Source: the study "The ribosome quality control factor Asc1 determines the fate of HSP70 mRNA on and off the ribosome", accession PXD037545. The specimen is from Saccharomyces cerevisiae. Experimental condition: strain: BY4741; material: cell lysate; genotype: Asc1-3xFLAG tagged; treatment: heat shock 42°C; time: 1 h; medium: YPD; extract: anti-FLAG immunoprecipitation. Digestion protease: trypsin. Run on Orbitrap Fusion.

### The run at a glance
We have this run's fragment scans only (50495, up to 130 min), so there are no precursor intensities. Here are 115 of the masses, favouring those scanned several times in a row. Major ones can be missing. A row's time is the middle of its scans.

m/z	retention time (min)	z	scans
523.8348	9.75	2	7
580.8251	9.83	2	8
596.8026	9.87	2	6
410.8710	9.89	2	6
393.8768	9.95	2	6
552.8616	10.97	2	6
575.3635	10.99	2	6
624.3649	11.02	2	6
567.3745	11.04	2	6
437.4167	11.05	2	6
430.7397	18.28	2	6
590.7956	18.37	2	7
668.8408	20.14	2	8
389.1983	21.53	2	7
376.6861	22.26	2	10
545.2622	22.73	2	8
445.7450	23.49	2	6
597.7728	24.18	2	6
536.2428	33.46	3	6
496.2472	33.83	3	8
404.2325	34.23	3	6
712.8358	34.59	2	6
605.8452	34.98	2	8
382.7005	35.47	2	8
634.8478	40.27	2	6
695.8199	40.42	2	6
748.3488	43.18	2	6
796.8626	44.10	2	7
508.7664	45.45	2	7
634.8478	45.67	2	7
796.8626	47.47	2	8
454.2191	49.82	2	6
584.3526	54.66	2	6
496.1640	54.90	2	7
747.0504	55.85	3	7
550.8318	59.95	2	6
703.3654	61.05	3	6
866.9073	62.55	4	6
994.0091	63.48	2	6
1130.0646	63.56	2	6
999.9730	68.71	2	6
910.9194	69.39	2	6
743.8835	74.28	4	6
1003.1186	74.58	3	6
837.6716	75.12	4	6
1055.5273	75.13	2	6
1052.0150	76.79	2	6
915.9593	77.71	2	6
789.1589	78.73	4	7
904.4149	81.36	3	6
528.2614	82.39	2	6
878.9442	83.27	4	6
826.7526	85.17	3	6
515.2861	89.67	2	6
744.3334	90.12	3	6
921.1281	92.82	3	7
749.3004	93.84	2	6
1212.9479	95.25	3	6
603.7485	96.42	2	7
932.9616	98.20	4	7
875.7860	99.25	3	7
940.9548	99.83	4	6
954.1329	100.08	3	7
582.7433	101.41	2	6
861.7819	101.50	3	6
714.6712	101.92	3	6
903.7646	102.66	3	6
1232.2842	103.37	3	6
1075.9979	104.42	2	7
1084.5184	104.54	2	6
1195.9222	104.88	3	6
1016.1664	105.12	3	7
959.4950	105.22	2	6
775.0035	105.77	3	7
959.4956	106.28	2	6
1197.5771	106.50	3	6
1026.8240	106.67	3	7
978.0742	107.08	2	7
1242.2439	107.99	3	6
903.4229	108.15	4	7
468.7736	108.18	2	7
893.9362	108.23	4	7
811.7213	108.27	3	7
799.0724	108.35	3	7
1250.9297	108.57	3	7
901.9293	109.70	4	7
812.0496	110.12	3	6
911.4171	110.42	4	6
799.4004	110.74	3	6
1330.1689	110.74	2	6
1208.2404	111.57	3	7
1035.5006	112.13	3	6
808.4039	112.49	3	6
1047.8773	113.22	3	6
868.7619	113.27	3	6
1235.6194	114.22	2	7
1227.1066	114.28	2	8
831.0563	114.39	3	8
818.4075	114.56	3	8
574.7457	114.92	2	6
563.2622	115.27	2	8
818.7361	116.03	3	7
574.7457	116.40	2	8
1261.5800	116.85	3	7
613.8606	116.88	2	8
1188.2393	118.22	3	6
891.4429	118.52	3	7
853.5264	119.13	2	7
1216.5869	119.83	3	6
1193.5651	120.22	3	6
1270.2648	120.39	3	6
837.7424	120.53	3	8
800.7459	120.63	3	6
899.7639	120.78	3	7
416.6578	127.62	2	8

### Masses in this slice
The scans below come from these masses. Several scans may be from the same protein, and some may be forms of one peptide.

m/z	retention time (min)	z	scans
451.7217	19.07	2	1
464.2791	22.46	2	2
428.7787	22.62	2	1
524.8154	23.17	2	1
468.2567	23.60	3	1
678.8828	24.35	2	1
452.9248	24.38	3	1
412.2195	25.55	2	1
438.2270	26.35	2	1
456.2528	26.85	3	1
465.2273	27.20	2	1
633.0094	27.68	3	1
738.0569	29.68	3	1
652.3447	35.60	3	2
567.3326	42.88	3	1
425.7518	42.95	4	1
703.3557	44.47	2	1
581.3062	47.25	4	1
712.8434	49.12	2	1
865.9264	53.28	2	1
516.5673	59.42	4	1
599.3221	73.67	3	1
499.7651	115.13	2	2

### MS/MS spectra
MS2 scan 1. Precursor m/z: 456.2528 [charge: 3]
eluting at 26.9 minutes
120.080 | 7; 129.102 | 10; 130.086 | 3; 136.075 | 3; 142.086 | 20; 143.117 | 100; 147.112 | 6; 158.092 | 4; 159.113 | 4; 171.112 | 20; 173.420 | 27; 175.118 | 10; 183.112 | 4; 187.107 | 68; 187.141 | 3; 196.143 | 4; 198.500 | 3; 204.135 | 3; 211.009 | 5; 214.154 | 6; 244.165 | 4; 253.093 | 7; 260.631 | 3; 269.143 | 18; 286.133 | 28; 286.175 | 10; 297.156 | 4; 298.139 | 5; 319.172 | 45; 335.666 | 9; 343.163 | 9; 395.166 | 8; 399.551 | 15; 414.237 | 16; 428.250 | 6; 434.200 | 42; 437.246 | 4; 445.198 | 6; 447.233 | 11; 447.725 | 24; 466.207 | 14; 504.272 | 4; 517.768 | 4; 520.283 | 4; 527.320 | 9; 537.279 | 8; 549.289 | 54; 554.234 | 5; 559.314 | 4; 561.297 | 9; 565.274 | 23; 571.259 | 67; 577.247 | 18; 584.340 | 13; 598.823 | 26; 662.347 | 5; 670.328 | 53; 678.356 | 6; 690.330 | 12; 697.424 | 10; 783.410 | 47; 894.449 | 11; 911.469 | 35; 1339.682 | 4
Fragment matches: 175.118 is y1 +R, 319.172 is y3 +SG, 434.200 is y4 +D, 571.259 is y5 +H, 286.133 is y5(2+), 670.328 is y6 +V, 335.666 is y6(2+), 783.410 is y7 +I, 911.469 is y8 +Q, 549.289 is y9(2+) +K[Carboxymethyl], 598.823 is y10(2+) +V, 399.551 is y10(3+), 437.246 is y11(3+) +I, 171.112 is b2 +GI, 584.340 is b5 +VK[Carboxymethyl]Q, 697.424 is b6 +I, 158.092 is y1-NH3, 554.234 is y5-NH3, 894.449 is y8-NH3, 447.233 is y8-H2O(2+), 447.725 is y8-NH3(2+), 143.117 is a2, 253.093 is int. HD, 286.175 is int. VK[Carboxymethyl], 414.237 is int. VK[Carboxymethyl]Q, 428.250 is int. K[Carboxymethyl]QI, 527.320 is int. IVK[Carboxymethyl]Q
Top candidate: GIVK[Carboxymethyl]QIVHDSGR
Assignment confidence: 75%

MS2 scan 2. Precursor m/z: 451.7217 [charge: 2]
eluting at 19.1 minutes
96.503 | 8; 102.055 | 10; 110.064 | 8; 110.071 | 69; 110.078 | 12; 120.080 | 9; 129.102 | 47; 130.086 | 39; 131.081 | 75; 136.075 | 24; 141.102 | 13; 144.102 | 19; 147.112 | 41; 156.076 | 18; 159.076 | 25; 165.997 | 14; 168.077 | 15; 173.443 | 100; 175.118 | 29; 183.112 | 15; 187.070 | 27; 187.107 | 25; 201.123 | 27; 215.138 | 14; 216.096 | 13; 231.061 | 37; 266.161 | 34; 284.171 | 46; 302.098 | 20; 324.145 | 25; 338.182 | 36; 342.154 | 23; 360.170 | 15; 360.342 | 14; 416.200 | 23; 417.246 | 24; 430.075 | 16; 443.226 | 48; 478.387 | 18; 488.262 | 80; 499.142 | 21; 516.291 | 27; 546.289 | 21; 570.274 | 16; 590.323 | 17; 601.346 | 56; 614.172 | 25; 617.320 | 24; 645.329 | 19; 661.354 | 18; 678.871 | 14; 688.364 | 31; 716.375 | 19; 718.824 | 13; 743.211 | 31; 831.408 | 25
Fragment matches: 147.112 is y1 +K, 284.171 is y2 +H, 488.262 is y4 +GF, 601.346 is y5 +I, 716.375 is y6 +D, 831.408 is y7 +N[Deamidated], 416.200 is y7(2+), 187.070 is b2 +AN[Deamidated], 302.098 is b3 +D, 129.102 is y1-H2O, 130.086 is y1-NH3, 266.161 is y2-H2O, 159.076 is a2, 342.154 is int. GFH, 110.071 is imm H, 120.080 is imm F
Top candidate: AN[Deamidated]DIGFHK
Assignment confidence: 99%

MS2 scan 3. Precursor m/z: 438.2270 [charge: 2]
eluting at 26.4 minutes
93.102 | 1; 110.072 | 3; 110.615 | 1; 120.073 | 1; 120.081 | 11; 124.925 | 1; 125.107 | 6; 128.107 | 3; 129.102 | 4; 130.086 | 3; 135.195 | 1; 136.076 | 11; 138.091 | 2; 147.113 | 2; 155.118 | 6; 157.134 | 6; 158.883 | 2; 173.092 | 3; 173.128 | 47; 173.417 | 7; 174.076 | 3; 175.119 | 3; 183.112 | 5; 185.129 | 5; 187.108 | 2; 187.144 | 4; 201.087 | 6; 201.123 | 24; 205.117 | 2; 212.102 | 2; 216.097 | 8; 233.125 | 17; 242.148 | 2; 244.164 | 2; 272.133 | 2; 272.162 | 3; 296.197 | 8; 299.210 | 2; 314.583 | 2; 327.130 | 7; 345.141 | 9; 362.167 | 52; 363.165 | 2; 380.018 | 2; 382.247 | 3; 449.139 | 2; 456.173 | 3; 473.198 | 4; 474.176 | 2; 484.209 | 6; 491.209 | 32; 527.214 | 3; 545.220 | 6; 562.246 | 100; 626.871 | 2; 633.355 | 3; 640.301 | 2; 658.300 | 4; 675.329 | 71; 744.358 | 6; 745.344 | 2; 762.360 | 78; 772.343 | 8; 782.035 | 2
Fragment matches: 147.113 is y1 +K, 562.246 is y5, 675.329 is y6 +I, 201.123 is b2 +SI, 658.300 is b6, 129.102 is y1-H2O, 130.086 is y1-NH3, 545.220 is y5-NH3, 183.112 is b2-H2O, 296.197 is b3-H2O, 173.128 is a2
Top candidate: SIIS[Formyl]NDAK
Assignment confidence: 60%
Close rivals: ISIS[Formyl]NDAK (prob. 10%)
Two adjacent residues could be the other way round.

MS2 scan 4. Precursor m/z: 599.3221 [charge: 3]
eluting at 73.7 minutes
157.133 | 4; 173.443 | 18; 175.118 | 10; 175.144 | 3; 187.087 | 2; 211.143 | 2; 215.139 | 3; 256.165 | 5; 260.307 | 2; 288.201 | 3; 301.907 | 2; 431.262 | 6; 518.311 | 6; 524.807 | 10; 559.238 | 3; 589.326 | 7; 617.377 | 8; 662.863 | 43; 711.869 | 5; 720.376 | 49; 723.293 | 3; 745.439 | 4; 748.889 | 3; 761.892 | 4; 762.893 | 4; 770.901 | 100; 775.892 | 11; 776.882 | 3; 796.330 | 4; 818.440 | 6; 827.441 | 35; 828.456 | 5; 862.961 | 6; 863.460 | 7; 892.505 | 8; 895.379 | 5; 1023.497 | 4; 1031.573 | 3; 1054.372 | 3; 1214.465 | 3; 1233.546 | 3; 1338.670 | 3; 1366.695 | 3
Fragment matches: 175.118 is y1 +R, 288.201 is y2 +L, 518.311 is y4 +MV, 617.377 is y5 +V, 745.439 is y6 +Q, 892.505 is y7 +F, 524.807 is y8(2+) +R, 589.326 is y9(2+) +E, 662.863 is y10(2+) +F, 720.376 is y11(2+) +D, 770.901 is y12(2+) +T, 827.441 is y13(2+) +L, 862.961 is y14(2+) +A, 256.165 is b3 +AAL, 1031.573 is y8-NH3, 711.869 is y11-NH3(2+), 761.892 is y12-H2O(2+), 818.440 is y13-H2O(2+), 215.139 is int. LT, 863.460 is y14(2+) isotope
Top candidate: AALTDFERFQVMVLR
Assignment confidence: 99%

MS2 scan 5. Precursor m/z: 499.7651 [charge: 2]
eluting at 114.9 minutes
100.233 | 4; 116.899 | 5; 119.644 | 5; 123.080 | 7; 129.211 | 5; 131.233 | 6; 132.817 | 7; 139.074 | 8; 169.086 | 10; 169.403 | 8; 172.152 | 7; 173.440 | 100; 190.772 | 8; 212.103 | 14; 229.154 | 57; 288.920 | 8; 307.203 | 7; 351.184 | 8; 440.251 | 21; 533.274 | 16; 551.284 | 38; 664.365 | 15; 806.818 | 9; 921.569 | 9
Fragment matches: nothing assigned
Top candidate: no confident match

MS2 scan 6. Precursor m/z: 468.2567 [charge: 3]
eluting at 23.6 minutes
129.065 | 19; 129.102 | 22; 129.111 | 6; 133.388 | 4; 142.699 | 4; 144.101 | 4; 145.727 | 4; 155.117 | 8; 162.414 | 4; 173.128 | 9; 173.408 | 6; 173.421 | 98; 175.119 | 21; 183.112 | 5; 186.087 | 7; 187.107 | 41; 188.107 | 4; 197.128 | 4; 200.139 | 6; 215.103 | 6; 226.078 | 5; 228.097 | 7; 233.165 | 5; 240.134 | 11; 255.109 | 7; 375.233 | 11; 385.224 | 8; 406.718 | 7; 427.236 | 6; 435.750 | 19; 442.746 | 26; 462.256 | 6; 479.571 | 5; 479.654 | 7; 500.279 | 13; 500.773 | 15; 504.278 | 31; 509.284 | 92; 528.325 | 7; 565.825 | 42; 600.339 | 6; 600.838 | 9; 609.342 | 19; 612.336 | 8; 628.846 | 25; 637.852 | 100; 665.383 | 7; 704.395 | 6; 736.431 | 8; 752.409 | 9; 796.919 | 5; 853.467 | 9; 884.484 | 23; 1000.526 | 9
Fragment matches: 175.119 is y1 +R, 385.224 is y6(2+), 435.750 is y7(2+) +T, 509.284 is y8(2+) +F, 565.825 is y9(2+) +I, 609.342 is y10(2+) +S, 637.852 is y11(2+) +G, 129.065 is b2 +GA, 186.087 is b3 +G, 528.325 is y4-NH3, 665.383 is y5-NH3, 752.409 is y6-NH3, 853.467 is y7-NH3, 427.236 is y7-NH3(2+), 1000.526 is y8-NH3, 500.279 is y8-H2O(2+), 500.773 is y8-NH3(2+), 600.339 is y10-H2O(2+), 628.846 is y11-H2O(2+), 255.109 is b4-H2O, 462.256 is p-H2O(3+), 600.838 is y10-H2O(2+) isotope
Top candidate: GAGSIFTSHTRLR
Assignment confidence: 99%

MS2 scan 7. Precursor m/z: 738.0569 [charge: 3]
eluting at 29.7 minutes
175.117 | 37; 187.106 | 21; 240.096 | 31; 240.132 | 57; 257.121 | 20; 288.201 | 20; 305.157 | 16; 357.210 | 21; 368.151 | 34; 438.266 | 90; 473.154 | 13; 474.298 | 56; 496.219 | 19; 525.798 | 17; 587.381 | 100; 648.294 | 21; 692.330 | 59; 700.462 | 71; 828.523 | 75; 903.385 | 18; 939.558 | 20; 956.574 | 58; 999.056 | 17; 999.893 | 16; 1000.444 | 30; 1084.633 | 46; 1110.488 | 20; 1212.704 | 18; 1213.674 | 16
Fragment matches: 175.117 is y1 +R, 288.201 is y2 +I, 474.298 is y3 +K[Carboxymethyl], 587.381 is y4 +I, 700.462 is y5 +I, 828.523 is y6 +Q, 956.574 is y7 +Q, 1084.633 is y8 +Q, 1212.704 is y9 +Q, 357.210 is b3 +EKV, 1000.444 is b8, 939.558 is y7-NH3, 240.132 is b2-H2O, 1110.488 is b9-H2O, 257.121 is int. QQ
Top candidate: EKVEEQEQQQQQIIK[Carboxymethyl]IR
Assignment confidence: 75%

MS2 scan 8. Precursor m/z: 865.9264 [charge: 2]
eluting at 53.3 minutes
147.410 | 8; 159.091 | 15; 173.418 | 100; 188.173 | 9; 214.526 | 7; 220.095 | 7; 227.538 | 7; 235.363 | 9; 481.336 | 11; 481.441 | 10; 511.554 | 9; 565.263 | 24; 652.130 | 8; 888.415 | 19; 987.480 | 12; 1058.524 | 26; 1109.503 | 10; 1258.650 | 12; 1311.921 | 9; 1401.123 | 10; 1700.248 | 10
Fragment matches: 888.415 is y8, 987.480 is y9 +V, 1058.524 is y10 +A, 1258.650 is y12 +SL, 159.091 is imm W
Top candidate: ANWTSLAVAQDVNGER
Assignment confidence: 90%

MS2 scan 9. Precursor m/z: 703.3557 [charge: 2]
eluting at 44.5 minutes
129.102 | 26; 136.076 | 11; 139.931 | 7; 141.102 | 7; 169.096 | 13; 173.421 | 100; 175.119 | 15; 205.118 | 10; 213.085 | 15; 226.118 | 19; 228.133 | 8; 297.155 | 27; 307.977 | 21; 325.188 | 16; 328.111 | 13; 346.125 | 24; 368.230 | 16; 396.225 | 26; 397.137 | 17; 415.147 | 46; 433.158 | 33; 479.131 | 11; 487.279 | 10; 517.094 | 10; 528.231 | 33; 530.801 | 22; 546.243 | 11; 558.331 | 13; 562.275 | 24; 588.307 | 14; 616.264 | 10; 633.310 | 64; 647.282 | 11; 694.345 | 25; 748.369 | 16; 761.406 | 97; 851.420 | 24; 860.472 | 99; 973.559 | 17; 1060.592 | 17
Fragment matches: 175.119 is y1 +R, 562.275 is y4 +SNW, 633.310 is y5 +A, 761.406 is y6 +K, 860.472 is y7 +V, 973.559 is y8 +I, 487.279 is y8(2+), 1060.592 is y9 +S, 530.801 is y9(2+), 588.307 is y10(2+) +D, 346.125 is b3 +[Acetyl]-STD, 433.158 is b4 +S, 546.243 is b5 +I, 213.085 is b2-H2O, 328.111 is b3-H2O, 415.147 is b4-H2O, 528.231 is b5-H2O, 694.345 is p-H2O(2+)
Top candidate: [Acetyl]-STDSIVKASNWR
Assignment confidence: 99%

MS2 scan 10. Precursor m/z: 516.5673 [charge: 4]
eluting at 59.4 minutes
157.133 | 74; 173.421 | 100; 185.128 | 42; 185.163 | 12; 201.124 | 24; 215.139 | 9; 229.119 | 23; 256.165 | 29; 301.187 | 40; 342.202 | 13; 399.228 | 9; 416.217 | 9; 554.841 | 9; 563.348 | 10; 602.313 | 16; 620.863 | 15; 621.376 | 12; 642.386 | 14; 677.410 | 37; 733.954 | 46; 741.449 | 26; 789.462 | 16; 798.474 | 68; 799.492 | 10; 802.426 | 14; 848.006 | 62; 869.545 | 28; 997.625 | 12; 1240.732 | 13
Fragment matches: 301.187 is y3 +GPK, 416.217 is y4 +D, 642.386 is y6 +LI, 741.449 is y7 +V, 869.545 is y8 +K, 997.625 is y9 +K, 563.348 is y10(2+) +Q, 1240.732 is y11 +D, 620.863 is y11(2+), 677.410 is y12(2+) +I, 733.954 is y13(2+) +I, 798.474 is y14(2+) +E, 848.006 is y15(2+) +V, 185.128 is b2 +LA, 256.165 is b3 +A, 554.841 is y10-NH3(2+), 789.462 is y14-H2O(2+), 157.133 is a2, 201.124 is int. VE-CO, 229.119 is int. VE, 342.202 is int. IVE
Top candidate: LAAIVEIIDQKKVLIDGPK
Assignment confidence: 99%

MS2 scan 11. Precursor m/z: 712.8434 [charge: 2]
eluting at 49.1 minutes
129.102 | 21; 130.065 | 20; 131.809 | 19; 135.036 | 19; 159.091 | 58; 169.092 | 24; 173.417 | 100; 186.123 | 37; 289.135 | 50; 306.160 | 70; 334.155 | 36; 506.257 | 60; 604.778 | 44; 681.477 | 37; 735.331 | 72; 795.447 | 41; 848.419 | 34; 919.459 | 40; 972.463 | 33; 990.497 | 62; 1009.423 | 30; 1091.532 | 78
Fragment matches: 506.257 is y5, 735.331 is y7 +NN[Deamidated], 848.419 is y8 +L, 919.459 is y9 +A, 990.497 is y10 +A, 1091.532 is y11 +T, 334.155 is b2 +WF, 129.102 is y1-H2O, 972.463 is y10-H2O, 306.160 is a2, 159.091 is imm W
Top candidate: WFTAALNN[Deamidated]GSTNK
Assignment confidence: 95%

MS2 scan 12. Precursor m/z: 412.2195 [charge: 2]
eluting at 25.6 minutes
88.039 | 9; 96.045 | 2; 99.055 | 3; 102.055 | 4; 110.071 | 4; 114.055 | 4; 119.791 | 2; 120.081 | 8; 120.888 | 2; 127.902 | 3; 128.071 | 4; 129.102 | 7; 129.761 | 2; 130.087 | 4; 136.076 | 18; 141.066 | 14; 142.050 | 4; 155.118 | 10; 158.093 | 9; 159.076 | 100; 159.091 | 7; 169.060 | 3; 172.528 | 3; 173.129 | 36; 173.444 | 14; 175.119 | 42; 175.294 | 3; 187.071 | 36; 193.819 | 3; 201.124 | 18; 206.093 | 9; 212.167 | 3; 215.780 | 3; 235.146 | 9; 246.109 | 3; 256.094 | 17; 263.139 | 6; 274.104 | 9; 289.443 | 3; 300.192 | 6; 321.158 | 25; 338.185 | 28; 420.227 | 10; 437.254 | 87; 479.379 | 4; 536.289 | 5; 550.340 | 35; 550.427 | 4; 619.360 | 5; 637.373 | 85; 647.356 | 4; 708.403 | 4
Fragment matches: 175.119 is y1 +R, 338.185 is y2 +Y, 437.254 is y3 +V, 550.340 is y4 +I, 637.373 is y5 +S, 708.403 is y6 +A, 187.071 is b2 +DA, 274.104 is b3 +S, 158.093 is y1-NH3, 321.158 is y2-NH3, 420.227 is y3-NH3, 619.360 is y5-H2O, 169.060 is b2-H2O, 256.094 is b3-H2O, 88.039 is a1, 159.076 is a2, 246.109 is a3, 173.129 is int. SI-CO, 201.124 is int. SI, 235.146 is int. VY-CO, 263.139 is int. VY, 300.192 is int. SIV, 136.076 is imm Y
Top candidate: DASIVYR
Assignment confidence: 99%

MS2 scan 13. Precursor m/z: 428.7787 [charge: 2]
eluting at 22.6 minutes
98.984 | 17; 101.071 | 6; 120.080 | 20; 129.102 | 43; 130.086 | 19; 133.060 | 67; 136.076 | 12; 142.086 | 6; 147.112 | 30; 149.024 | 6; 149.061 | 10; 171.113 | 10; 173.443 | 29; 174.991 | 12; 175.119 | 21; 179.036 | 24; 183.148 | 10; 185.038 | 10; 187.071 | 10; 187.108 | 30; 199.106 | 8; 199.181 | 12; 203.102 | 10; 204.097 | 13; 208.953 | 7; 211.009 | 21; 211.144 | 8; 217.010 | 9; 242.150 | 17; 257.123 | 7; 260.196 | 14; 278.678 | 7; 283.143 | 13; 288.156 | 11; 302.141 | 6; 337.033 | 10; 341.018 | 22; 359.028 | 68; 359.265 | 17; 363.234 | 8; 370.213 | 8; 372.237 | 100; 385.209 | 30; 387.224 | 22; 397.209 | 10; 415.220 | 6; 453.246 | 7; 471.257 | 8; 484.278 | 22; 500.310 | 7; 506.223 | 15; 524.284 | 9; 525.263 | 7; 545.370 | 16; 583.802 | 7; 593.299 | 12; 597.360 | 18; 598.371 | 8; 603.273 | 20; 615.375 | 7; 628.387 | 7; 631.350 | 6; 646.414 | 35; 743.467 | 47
Fragment matches: 147.112 is y1 +K, 260.196 is y2 +L, 359.265 is y3 +V, 545.370 is y4 +K[Carboxymethyl], 646.414 is y5 +T, 743.467 is y6 +P, 372.237 is y6(2+), 211.144 is b2 +LP, 597.360 is b5 +TK[Carboxymethyl]V, 129.102 is y1-H2O, 130.086 is y1-NH3, 363.234 is y6-H2O(2+), 183.148 is a2, 385.209 is int. PTK[Carboxymethyl], 387.224 is int. TK[Carboxymethyl]V, 484.278 is int. PTK[Carboxymethyl]V, 500.310 is int. TK[Carboxymethyl]VL
Top candidate: LPTK[Carboxymethyl]VLK
Assignment confidence: 75%

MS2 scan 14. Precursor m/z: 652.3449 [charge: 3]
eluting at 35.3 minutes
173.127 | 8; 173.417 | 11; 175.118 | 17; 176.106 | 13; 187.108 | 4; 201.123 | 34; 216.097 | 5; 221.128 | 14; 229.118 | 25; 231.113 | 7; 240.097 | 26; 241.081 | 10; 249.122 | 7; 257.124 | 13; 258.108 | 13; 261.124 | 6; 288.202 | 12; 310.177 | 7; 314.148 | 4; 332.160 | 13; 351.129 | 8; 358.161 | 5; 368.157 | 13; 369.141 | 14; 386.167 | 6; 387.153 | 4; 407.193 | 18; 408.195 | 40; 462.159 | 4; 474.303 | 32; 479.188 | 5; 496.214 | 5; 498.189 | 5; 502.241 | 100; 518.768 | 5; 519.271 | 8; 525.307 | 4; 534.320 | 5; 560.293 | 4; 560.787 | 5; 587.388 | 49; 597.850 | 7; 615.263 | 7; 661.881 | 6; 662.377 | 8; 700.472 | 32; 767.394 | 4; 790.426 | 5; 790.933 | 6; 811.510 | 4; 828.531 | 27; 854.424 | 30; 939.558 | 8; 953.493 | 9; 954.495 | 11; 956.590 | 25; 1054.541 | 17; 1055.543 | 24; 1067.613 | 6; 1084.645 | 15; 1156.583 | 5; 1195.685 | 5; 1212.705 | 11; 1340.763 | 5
Fragment matches: 175.118 is y1 +R, 288.202 is y2 +I, 474.303 is y3 +K[Carboxymethyl], 587.388 is y4 +I, 700.472 is y5 +I, 828.531 is y6 +Q, 956.590 is y7 +Q, 1084.645 is y8 +Q, 1212.705 is y9 +Q, 1340.763 is y10 +Q, 229.118 is b2 +VE, 358.161 is b3 +E, 615.263 is b5 +QE, 811.510 is y6-NH3, 939.558 is y7-NH3, 1067.613 is y8-NH3, 1195.685 is y9-NH3, 662.377 is y10-NH3(2+), 790.426 is y12-H2O(2+), 201.123 is a2, 368.157 is int. QEQ-H2O, 369.141 is int. EEQ-H2O, 386.167 is int. QEQ, 387.153 is int. EEQ, 790.933 is y12-H2O(2+) isotope
Top candidate: VEEQEQQQQQIIK[Carboxymethyl]IR
Assignment confidence: 75%

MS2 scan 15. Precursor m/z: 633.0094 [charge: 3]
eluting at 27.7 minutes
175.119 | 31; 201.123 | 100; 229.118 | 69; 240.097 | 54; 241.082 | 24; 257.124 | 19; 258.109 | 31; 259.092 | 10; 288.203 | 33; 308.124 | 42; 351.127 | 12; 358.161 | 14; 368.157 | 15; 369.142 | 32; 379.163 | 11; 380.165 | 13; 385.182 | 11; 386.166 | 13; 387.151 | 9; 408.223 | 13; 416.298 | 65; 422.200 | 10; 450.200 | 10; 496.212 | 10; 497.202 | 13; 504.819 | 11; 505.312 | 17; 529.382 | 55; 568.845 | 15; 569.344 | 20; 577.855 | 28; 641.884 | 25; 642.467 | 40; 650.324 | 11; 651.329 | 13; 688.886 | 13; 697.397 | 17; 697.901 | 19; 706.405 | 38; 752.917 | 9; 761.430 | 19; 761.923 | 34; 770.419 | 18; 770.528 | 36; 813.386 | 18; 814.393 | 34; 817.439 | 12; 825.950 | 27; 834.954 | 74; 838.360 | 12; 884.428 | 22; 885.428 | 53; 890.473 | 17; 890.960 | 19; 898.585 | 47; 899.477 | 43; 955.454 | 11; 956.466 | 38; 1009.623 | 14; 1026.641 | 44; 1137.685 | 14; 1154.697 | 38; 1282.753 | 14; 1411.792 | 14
Fragment matches: 175.119 is y1 +R, 288.203 is y2 +I, 416.298 is y3 +K, 529.382 is y4 +I, 642.467 is y5 +I, 770.528 is y6 +Q, 898.585 is y7 +Q, 1026.641 is y8 +Q, 1154.697 is y9 +Q, 577.855 is y9(2+), 1282.753 is y10 +Q, 641.884 is y10(2+), 1411.792 is y11 +E, 706.405 is y11(2+), 834.954 is y13(2+) +EQ, 899.477 is y14(2+) +E, 229.118 is b2 +VE, 358.161 is b3 +E, 1009.623 is y8-NH3, 505.312 is y8-NH3(2+), 569.344 is y9-NH3(2+), 697.397 is y11-H2O(2+), 761.430 is y12-H2O(2+), 761.923 is y12-NH3(2+), 825.950 is y13-H2O(2+), 890.473 is y14-H2O(2+), 890.960 is y14-NH3(2+), 201.123 is a2, 240.097 is int. EQ-H2O, 241.082 is int. EE-H2O, 257.124 is int. QQ, 258.109 is int. EQ, 259.092 is int. EE, 368.157 is int. QEQ-H2O, 369.142 is int. EEQ-H2O, 385.182 is int. QQQ, 386.166 is int. QEQ, 387.151 is int. EEQ, 697.901 is y11-H2O(2+) isotope
Top candidate: VEEQEQQQQQIIKIR
Assignment confidence: 99%

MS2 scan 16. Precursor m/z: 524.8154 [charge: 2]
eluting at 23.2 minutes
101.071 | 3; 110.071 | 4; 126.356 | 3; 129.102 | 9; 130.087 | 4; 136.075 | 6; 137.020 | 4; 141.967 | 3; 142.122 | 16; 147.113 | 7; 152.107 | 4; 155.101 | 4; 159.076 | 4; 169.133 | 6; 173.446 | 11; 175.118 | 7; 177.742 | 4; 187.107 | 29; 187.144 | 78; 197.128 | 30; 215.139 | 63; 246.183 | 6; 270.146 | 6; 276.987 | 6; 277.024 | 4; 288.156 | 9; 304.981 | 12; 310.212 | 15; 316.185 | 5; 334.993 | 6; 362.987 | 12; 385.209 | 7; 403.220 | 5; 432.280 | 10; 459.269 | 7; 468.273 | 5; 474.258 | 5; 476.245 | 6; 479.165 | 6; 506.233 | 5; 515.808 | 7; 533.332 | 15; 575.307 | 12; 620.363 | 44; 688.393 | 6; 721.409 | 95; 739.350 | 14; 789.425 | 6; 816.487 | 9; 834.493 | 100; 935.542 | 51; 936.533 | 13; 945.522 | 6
Fragment matches: 147.113 is y1 +K, 246.183 is y2 +V, 432.280 is y3 +K[Carboxymethyl], 533.332 is y4 +T, 620.363 is y5 +S, 721.409 is y6 +T, 834.493 is y7 +L, 935.542 is y8 +T, 468.273 is y8(2+), 215.139 is b2 +IT, 129.102 is y1-H2O, 130.087 is y1-NH3, 816.487 is y7-H2O, 459.269 is y8-H2O(2+), 197.128 is b2-H2O, 310.212 is b3-H2O, 187.144 is a2, 515.808 is p-H2O(2+), 270.146 is int. TK[Carboxymethyl]-H2O, 288.156 is int. TK[Carboxymethyl], 316.185 is int. TLT, 403.220 is int. TLTS, 474.258 is int. STK[Carboxymethyl]V
Top candidate: ITLTSTK[Carboxymethyl]VK
Assignment confidence: 75%

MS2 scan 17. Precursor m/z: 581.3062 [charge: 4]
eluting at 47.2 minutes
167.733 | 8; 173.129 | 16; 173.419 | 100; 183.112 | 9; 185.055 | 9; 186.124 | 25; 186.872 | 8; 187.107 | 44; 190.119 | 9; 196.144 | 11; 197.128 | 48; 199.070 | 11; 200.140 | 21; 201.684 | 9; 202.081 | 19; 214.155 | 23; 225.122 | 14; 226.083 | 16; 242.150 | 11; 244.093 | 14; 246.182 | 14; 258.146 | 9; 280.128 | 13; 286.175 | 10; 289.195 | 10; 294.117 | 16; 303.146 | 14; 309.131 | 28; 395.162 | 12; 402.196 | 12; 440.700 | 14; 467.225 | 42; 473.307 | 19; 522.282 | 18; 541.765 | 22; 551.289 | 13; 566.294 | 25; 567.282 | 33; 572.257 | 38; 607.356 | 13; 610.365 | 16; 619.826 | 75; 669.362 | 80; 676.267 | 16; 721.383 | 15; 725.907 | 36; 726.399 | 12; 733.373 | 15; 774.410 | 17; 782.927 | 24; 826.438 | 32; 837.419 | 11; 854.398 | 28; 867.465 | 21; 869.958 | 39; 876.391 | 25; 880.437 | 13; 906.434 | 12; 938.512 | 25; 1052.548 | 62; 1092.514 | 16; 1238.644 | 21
Fragment matches: 246.182 is y2 +VK, 473.307 is y4 +NL, 610.365 is y5 +H, 867.465 is y7 +EQ, 938.512 is y8 +A, 1052.548 is y9 +N, 1238.644 is y10 +K[Carboxymethyl], 619.826 is y10(2+), 669.362 is y11(2+) +V, 725.907 is y12(2+) +I, 782.927 is y13(2+) +N, 522.282 is y13(3+), 826.438 is y14(2+) +S, 551.289 is y14(3+), 869.958 is y15(2+) +S, 242.150 is b2 +QL, 774.410 is y13-NH3(2+), 225.122 is b2-NH3, 467.225 is b4-H2O, 566.294 is b5-H2O, 567.282 is b5-NH3, 854.398 is b8-H2O, 214.155 is a2, 187.107 is int. VS, 202.081 is int. SN, 226.083 is int. EN-H2O, 244.093 is int. EN, 286.175 is int. VK[Carboxymethyl], 402.196 is int. SSNI
Top candidate: QLENVSSNIVK[Carboxymethyl]NAEQHNLVK
Assignment confidence: 75%

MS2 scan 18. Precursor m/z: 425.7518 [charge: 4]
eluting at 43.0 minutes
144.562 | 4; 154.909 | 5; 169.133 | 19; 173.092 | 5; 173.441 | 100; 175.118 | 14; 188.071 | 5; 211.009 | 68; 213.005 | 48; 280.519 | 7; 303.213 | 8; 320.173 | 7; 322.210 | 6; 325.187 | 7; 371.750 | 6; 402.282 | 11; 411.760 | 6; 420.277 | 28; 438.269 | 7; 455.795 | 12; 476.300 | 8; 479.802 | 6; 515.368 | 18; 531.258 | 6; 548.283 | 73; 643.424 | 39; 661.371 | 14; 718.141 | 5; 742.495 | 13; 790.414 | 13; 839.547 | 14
Fragment matches: 175.118 is y1 +R, 303.213 is y2 +K, 402.282 is y3 +V, 515.368 is y4 +I, 643.424 is y5 +Q, 742.495 is y6 +V, 371.750 is y6(2+), 839.547 is y7 +P, 420.277 is y7(2+), 280.519 is y7(3+), 455.795 is y8(2+) +A, 320.173 is b2 +RY, 548.283 is b4 +ID, 661.371 is b5 +L, 790.414 is b6 +E, 411.760 is y7-NH3(2+), 531.258 is b4-NH3, 325.187 is int. PVQ, 438.269 is int. PVQI
Top candidate: RYIDLEAPVQIVKR
Assignment confidence: 99%

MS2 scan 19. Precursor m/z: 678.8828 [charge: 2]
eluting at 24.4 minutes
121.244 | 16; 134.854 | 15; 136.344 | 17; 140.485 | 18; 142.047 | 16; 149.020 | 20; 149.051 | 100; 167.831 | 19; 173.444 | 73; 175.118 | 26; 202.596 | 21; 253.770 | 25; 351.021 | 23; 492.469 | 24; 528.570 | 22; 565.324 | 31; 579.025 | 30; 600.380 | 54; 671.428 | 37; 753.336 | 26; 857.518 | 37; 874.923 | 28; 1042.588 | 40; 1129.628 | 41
Fragment matches: 175.118 is y1 +R, 600.380 is y6, 857.518 is y8 +K[Carboxymethyl]A, 1042.588 is y10 +GQ, 1129.628 is y11 +S, 565.324 is y11(2+)
Top candidate: GAVSGQK[Carboxymethyl]AGLIAAR
Assignment confidence: 40%

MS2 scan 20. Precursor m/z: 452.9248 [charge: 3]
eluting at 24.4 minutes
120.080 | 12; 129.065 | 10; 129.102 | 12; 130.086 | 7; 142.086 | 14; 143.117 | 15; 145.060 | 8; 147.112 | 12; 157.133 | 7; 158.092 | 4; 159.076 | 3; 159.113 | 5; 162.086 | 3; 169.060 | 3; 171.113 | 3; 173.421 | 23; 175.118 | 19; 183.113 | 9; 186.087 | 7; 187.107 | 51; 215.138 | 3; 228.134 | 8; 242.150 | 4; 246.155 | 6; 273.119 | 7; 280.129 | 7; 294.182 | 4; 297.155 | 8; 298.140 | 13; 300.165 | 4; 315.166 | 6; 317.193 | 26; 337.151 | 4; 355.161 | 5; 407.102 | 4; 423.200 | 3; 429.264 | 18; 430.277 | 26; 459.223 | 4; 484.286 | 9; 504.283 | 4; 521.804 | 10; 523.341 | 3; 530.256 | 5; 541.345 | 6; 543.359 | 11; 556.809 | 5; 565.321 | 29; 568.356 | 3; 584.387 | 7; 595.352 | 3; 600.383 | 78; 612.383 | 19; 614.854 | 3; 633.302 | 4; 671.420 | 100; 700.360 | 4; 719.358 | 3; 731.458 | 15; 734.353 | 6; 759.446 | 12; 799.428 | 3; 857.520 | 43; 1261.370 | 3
Fragment matches: 175.118 is y1 +R, 246.155 is y2 +A, 317.193 is y3 +A, 430.277 is y4 +I, 543.359 is y5 +L, 600.383 is y6 +G, 671.420 is y7 +A, 857.520 is y8 +K[Carboxymethyl], 429.264 is y8(2+), 521.804 is y10(2+) +GQ, 565.321 is y11(2+) +S, 614.854 is y12(2+) +V, 129.065 is b2 +GA, 228.134 is b3 +V, 315.166 is b4 +S, 158.092 is y1-NH3, 300.165 is y3-NH3, 556.809 is y11-NH3(2+), 297.155 is b4-H2O, 143.117 is int. AV-CO, 145.060 is int. SG, 159.113 is int. VS-CO, 171.113 is int. AV, 186.087 is int. GQ, 187.107 is int. VS, 242.150 is int. AGL, 273.119 is int. SGQ, 459.223 is int. SGQK[Carboxymethyl]
Top candidate: GAVSGQK[Carboxymethyl]AGLIAAR
Assignment confidence: 75%

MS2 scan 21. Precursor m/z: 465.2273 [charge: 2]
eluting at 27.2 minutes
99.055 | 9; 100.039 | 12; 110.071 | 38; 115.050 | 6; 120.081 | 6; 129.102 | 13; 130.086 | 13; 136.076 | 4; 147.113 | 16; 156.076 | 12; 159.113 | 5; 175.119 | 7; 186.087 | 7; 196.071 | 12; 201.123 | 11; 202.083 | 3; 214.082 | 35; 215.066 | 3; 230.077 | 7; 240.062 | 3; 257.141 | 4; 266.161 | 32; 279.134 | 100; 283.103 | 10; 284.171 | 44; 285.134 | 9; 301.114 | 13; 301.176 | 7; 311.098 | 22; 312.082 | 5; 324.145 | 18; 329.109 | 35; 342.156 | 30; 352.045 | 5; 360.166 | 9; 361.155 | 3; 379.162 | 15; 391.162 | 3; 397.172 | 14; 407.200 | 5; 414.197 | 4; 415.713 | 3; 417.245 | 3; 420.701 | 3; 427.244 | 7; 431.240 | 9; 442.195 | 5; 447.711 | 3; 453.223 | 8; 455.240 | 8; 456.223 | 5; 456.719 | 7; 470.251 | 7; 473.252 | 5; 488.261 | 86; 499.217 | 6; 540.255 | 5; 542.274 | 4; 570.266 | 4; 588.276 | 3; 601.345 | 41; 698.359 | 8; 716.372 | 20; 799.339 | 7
Relative to scan 2, the neutral mass is about 27.01 Da heavier. Shared peaks include scan 2's y1, y2, y4, y5 and y6. Shifted by that mass: that scan's b2 to 214.082, b3 to 329.109.
Fragment matches: 147.113 is y1 +K, 284.171 is y2 +H, 431.240 is y3 +F, 488.261 is y4 +G, 601.345 is y5 +I, 301.176 is y5(2+), 716.372 is y6 +D, 415.713 is y7(2+) +N, 100.039 is b1 +[Formyl]-A, 214.082 is b2 +N, 329.109 is b3 +D, 442.195 is b4 +I, 499.217 is b5 +G, 129.102 is y1-H2O, 130.086 is y1-NH3, 266.161 is y2-H2O, 470.251 is y4-H2O, 698.359 is y6-H2O, 407.200 is y7-NH3(2+), 196.071 is b2-H2O, 311.098 is b3-H2O, 312.082 is b3-NH3, 186.087 is a2, 301.114 is a3, 414.197 is a4, 456.223 is p-H2O(2+), 456.719 is p-NH3(2+), 202.083 is int. ND-CO, 230.077 is int. ND, 257.141 is int. FH-CO, 285.134 is int. FH, 342.156 is int. GFH, 455.240 is int. IGFH, 110.071 is imm H, 120.081 is imm F
Top candidate: [Formyl]-ANDIGFHK
Assignment confidence: 85%

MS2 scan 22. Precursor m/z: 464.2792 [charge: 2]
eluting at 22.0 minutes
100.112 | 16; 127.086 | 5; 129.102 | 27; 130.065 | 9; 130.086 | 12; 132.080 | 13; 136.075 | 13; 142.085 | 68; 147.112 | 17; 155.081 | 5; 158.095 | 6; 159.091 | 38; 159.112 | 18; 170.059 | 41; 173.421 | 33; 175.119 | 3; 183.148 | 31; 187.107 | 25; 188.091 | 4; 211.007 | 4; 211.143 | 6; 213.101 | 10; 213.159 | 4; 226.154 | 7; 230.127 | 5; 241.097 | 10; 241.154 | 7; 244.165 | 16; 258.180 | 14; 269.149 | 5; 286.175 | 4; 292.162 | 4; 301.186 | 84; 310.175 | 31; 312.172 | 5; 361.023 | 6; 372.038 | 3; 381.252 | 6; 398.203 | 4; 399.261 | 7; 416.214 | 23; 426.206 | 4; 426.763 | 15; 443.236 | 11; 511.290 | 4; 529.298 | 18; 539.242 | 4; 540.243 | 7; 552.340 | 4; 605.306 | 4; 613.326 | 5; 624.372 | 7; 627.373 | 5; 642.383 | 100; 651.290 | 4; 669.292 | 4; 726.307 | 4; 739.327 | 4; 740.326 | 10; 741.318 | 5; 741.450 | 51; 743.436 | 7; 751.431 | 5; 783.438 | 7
Against scan 10, this peptide measures about 1135.70 Da lighter. Recurring here: scan 10's y3, y4, y6 and y7.
Fragment matches: 147.112 is y1 +K, 244.165 is y2 +P, 301.186 is y3 +G, 416.214 is y4 +D, 529.298 is y5 +I, 642.383 is y6 +L, 741.450 is y7 +V, 286.175 is b2 +K[Carboxymethyl]V, 399.261 is b3 +L, 627.373 is b5 +ID, 129.102 is y1-H2O, 130.086 is y1-NH3, 226.154 is y2-H2O, 398.203 is y4-H2O, 511.290 is y5-H2O, 624.372 is y6-H2O, 269.149 is b2-NH3, 381.252 is b3-H2O, 159.112 is a1, 258.180 is a2, 127.086 is int. GP-CO, 155.081 is int. GP, 213.159 is int. VL
Top candidate: K[Carboxymethyl]VLIDGPK
Assignment confidence: 75%

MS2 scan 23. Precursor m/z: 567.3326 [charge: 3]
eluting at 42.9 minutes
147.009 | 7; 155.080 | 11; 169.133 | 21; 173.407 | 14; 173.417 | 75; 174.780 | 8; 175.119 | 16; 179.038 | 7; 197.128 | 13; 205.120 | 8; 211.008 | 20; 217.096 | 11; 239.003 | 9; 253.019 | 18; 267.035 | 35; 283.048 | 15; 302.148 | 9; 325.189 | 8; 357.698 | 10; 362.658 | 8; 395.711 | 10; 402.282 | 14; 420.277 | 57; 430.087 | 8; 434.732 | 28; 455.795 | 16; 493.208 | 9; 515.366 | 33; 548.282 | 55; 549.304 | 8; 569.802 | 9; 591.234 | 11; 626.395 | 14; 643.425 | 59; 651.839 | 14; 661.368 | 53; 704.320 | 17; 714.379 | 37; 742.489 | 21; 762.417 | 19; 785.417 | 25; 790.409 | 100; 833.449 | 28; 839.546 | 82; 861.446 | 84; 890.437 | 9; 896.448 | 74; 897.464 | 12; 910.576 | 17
Same neutral mass as scan 18, at another charge and at about the same time. The peaks in common include scan 18's y1, y3, y4, y5, y6, y7, y7(2+) and y8(2+).
Fragment matches: 175.119 is y1 +R, 402.282 is y3 +VK, 515.366 is y4 +I, 643.425 is y5 +Q, 742.489 is y6 +V, 839.546 is y7 +P, 420.277 is y7(2+), 910.576 is y8 +A, 455.795 is y8(2+), 548.282 is b4, 661.368 is b5 +L, 790.409 is b6 +E, 395.711 is b6(2+), 861.446 is b7 +A, 626.395 is y5-NH3, 762.417 is a6, 833.449 is a7, 169.133 is int. PV-CO, 197.128 is int. PV, 325.189 is int. PVQ
Top candidate: RYIDLEAPVQIVKR
Assignment confidence: 99%

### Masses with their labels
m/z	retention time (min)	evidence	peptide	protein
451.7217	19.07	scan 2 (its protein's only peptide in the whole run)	AN[Deamidated]DIGFHK	RPS29B (rests on one peptide)
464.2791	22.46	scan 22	K[Carboxymethyl]VLIDGPK (uncertain)	RPL14A (or a close relative), if the peptide is right
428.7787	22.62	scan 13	LPTK[Carboxymethyl]VLK (uncertain)	RPS20, if the peptide is right
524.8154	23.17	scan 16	ITLTSTK[Carboxymethyl]VK (uncertain)	RPS20, if the peptide is right
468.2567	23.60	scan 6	GAGSIFTSHTRLR	RPL2B
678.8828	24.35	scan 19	GAVSGQK[Carboxymethyl]AGLIAAR (only a guess)	RPL2B, if the peptide is right
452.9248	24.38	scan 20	GAVSGQK[Carboxymethyl]AGLIAAR (uncertain)	RPL2B, if the peptide is right
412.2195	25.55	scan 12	DASIVYR	NAT1
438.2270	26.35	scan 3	SIIS[Formyl]NDAK (uncertain)	EIS1, if the peptide is right
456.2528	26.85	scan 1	GIVK[Carboxymethyl]QIVHDSGR (uncertain)	RPL2B, if the peptide is right
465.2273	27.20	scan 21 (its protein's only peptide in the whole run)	[Formyl]-ANDIGFHK	RPS29B (rests on one peptide)
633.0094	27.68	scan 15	VEEQEQQQQQIIKIR	RPS20
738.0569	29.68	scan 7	EKVEEQEQQQQQIIK[Carboxymethyl]IR (uncertain)	RPS20, if the peptide is right
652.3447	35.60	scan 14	VEEQEQQQQQIIK[Carboxymethyl]IR (uncertain)	RPS20, if the peptide is right
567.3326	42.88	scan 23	RYIDLEAPVQIVKR	RPS20
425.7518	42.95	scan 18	RYIDLEAPVQIVKR	RPS20
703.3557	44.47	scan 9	[Acetyl]-STDSIVKASNWR	RPL14A (or a close relative)
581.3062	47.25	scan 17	QLENVSSNIVK[Carboxymethyl]NAEQHNLVK (uncertain)	RPS20, if the peptide is right
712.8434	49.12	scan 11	WFTAALNN[Deamidated]GSTNK	NAT1
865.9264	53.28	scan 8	ANWTSLAVAQDVNGER	NAT1
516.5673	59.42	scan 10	LAAIVEIIDQKKVLIDGPK	RPL14A (or a close relative)
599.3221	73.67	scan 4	AALTDFERFQVMVLR	RPL14A (or a close relative)
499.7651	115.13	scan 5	unknown	-

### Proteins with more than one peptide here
- Scans 4, 9 and 10: 3 peptides of Large ribosomal subunit protein eL14A (RPL14A, P36105). These scans cover residues 2-13, 32-50 and 110-124 of its 138 residues. Each could also come from a close relative. Scan 22 may belong here too.
- Scans 8, 11 and 12: 3 peptides of N-terminal acetyltransferase A complex subunit NAT1 (NAT1, P12945). These scans cover residues 113-125, 160-175 and 259-265 of its 854 residues.
- Scans 15, 18 and 23: 2 peptides of Small ribosomal subunit protein uS10 (RPS20, P38701). These scans cover residues 9-23 and 89-102 of its 121 residues. Scans 7, 13, 14, 16 and 17 may belong here too.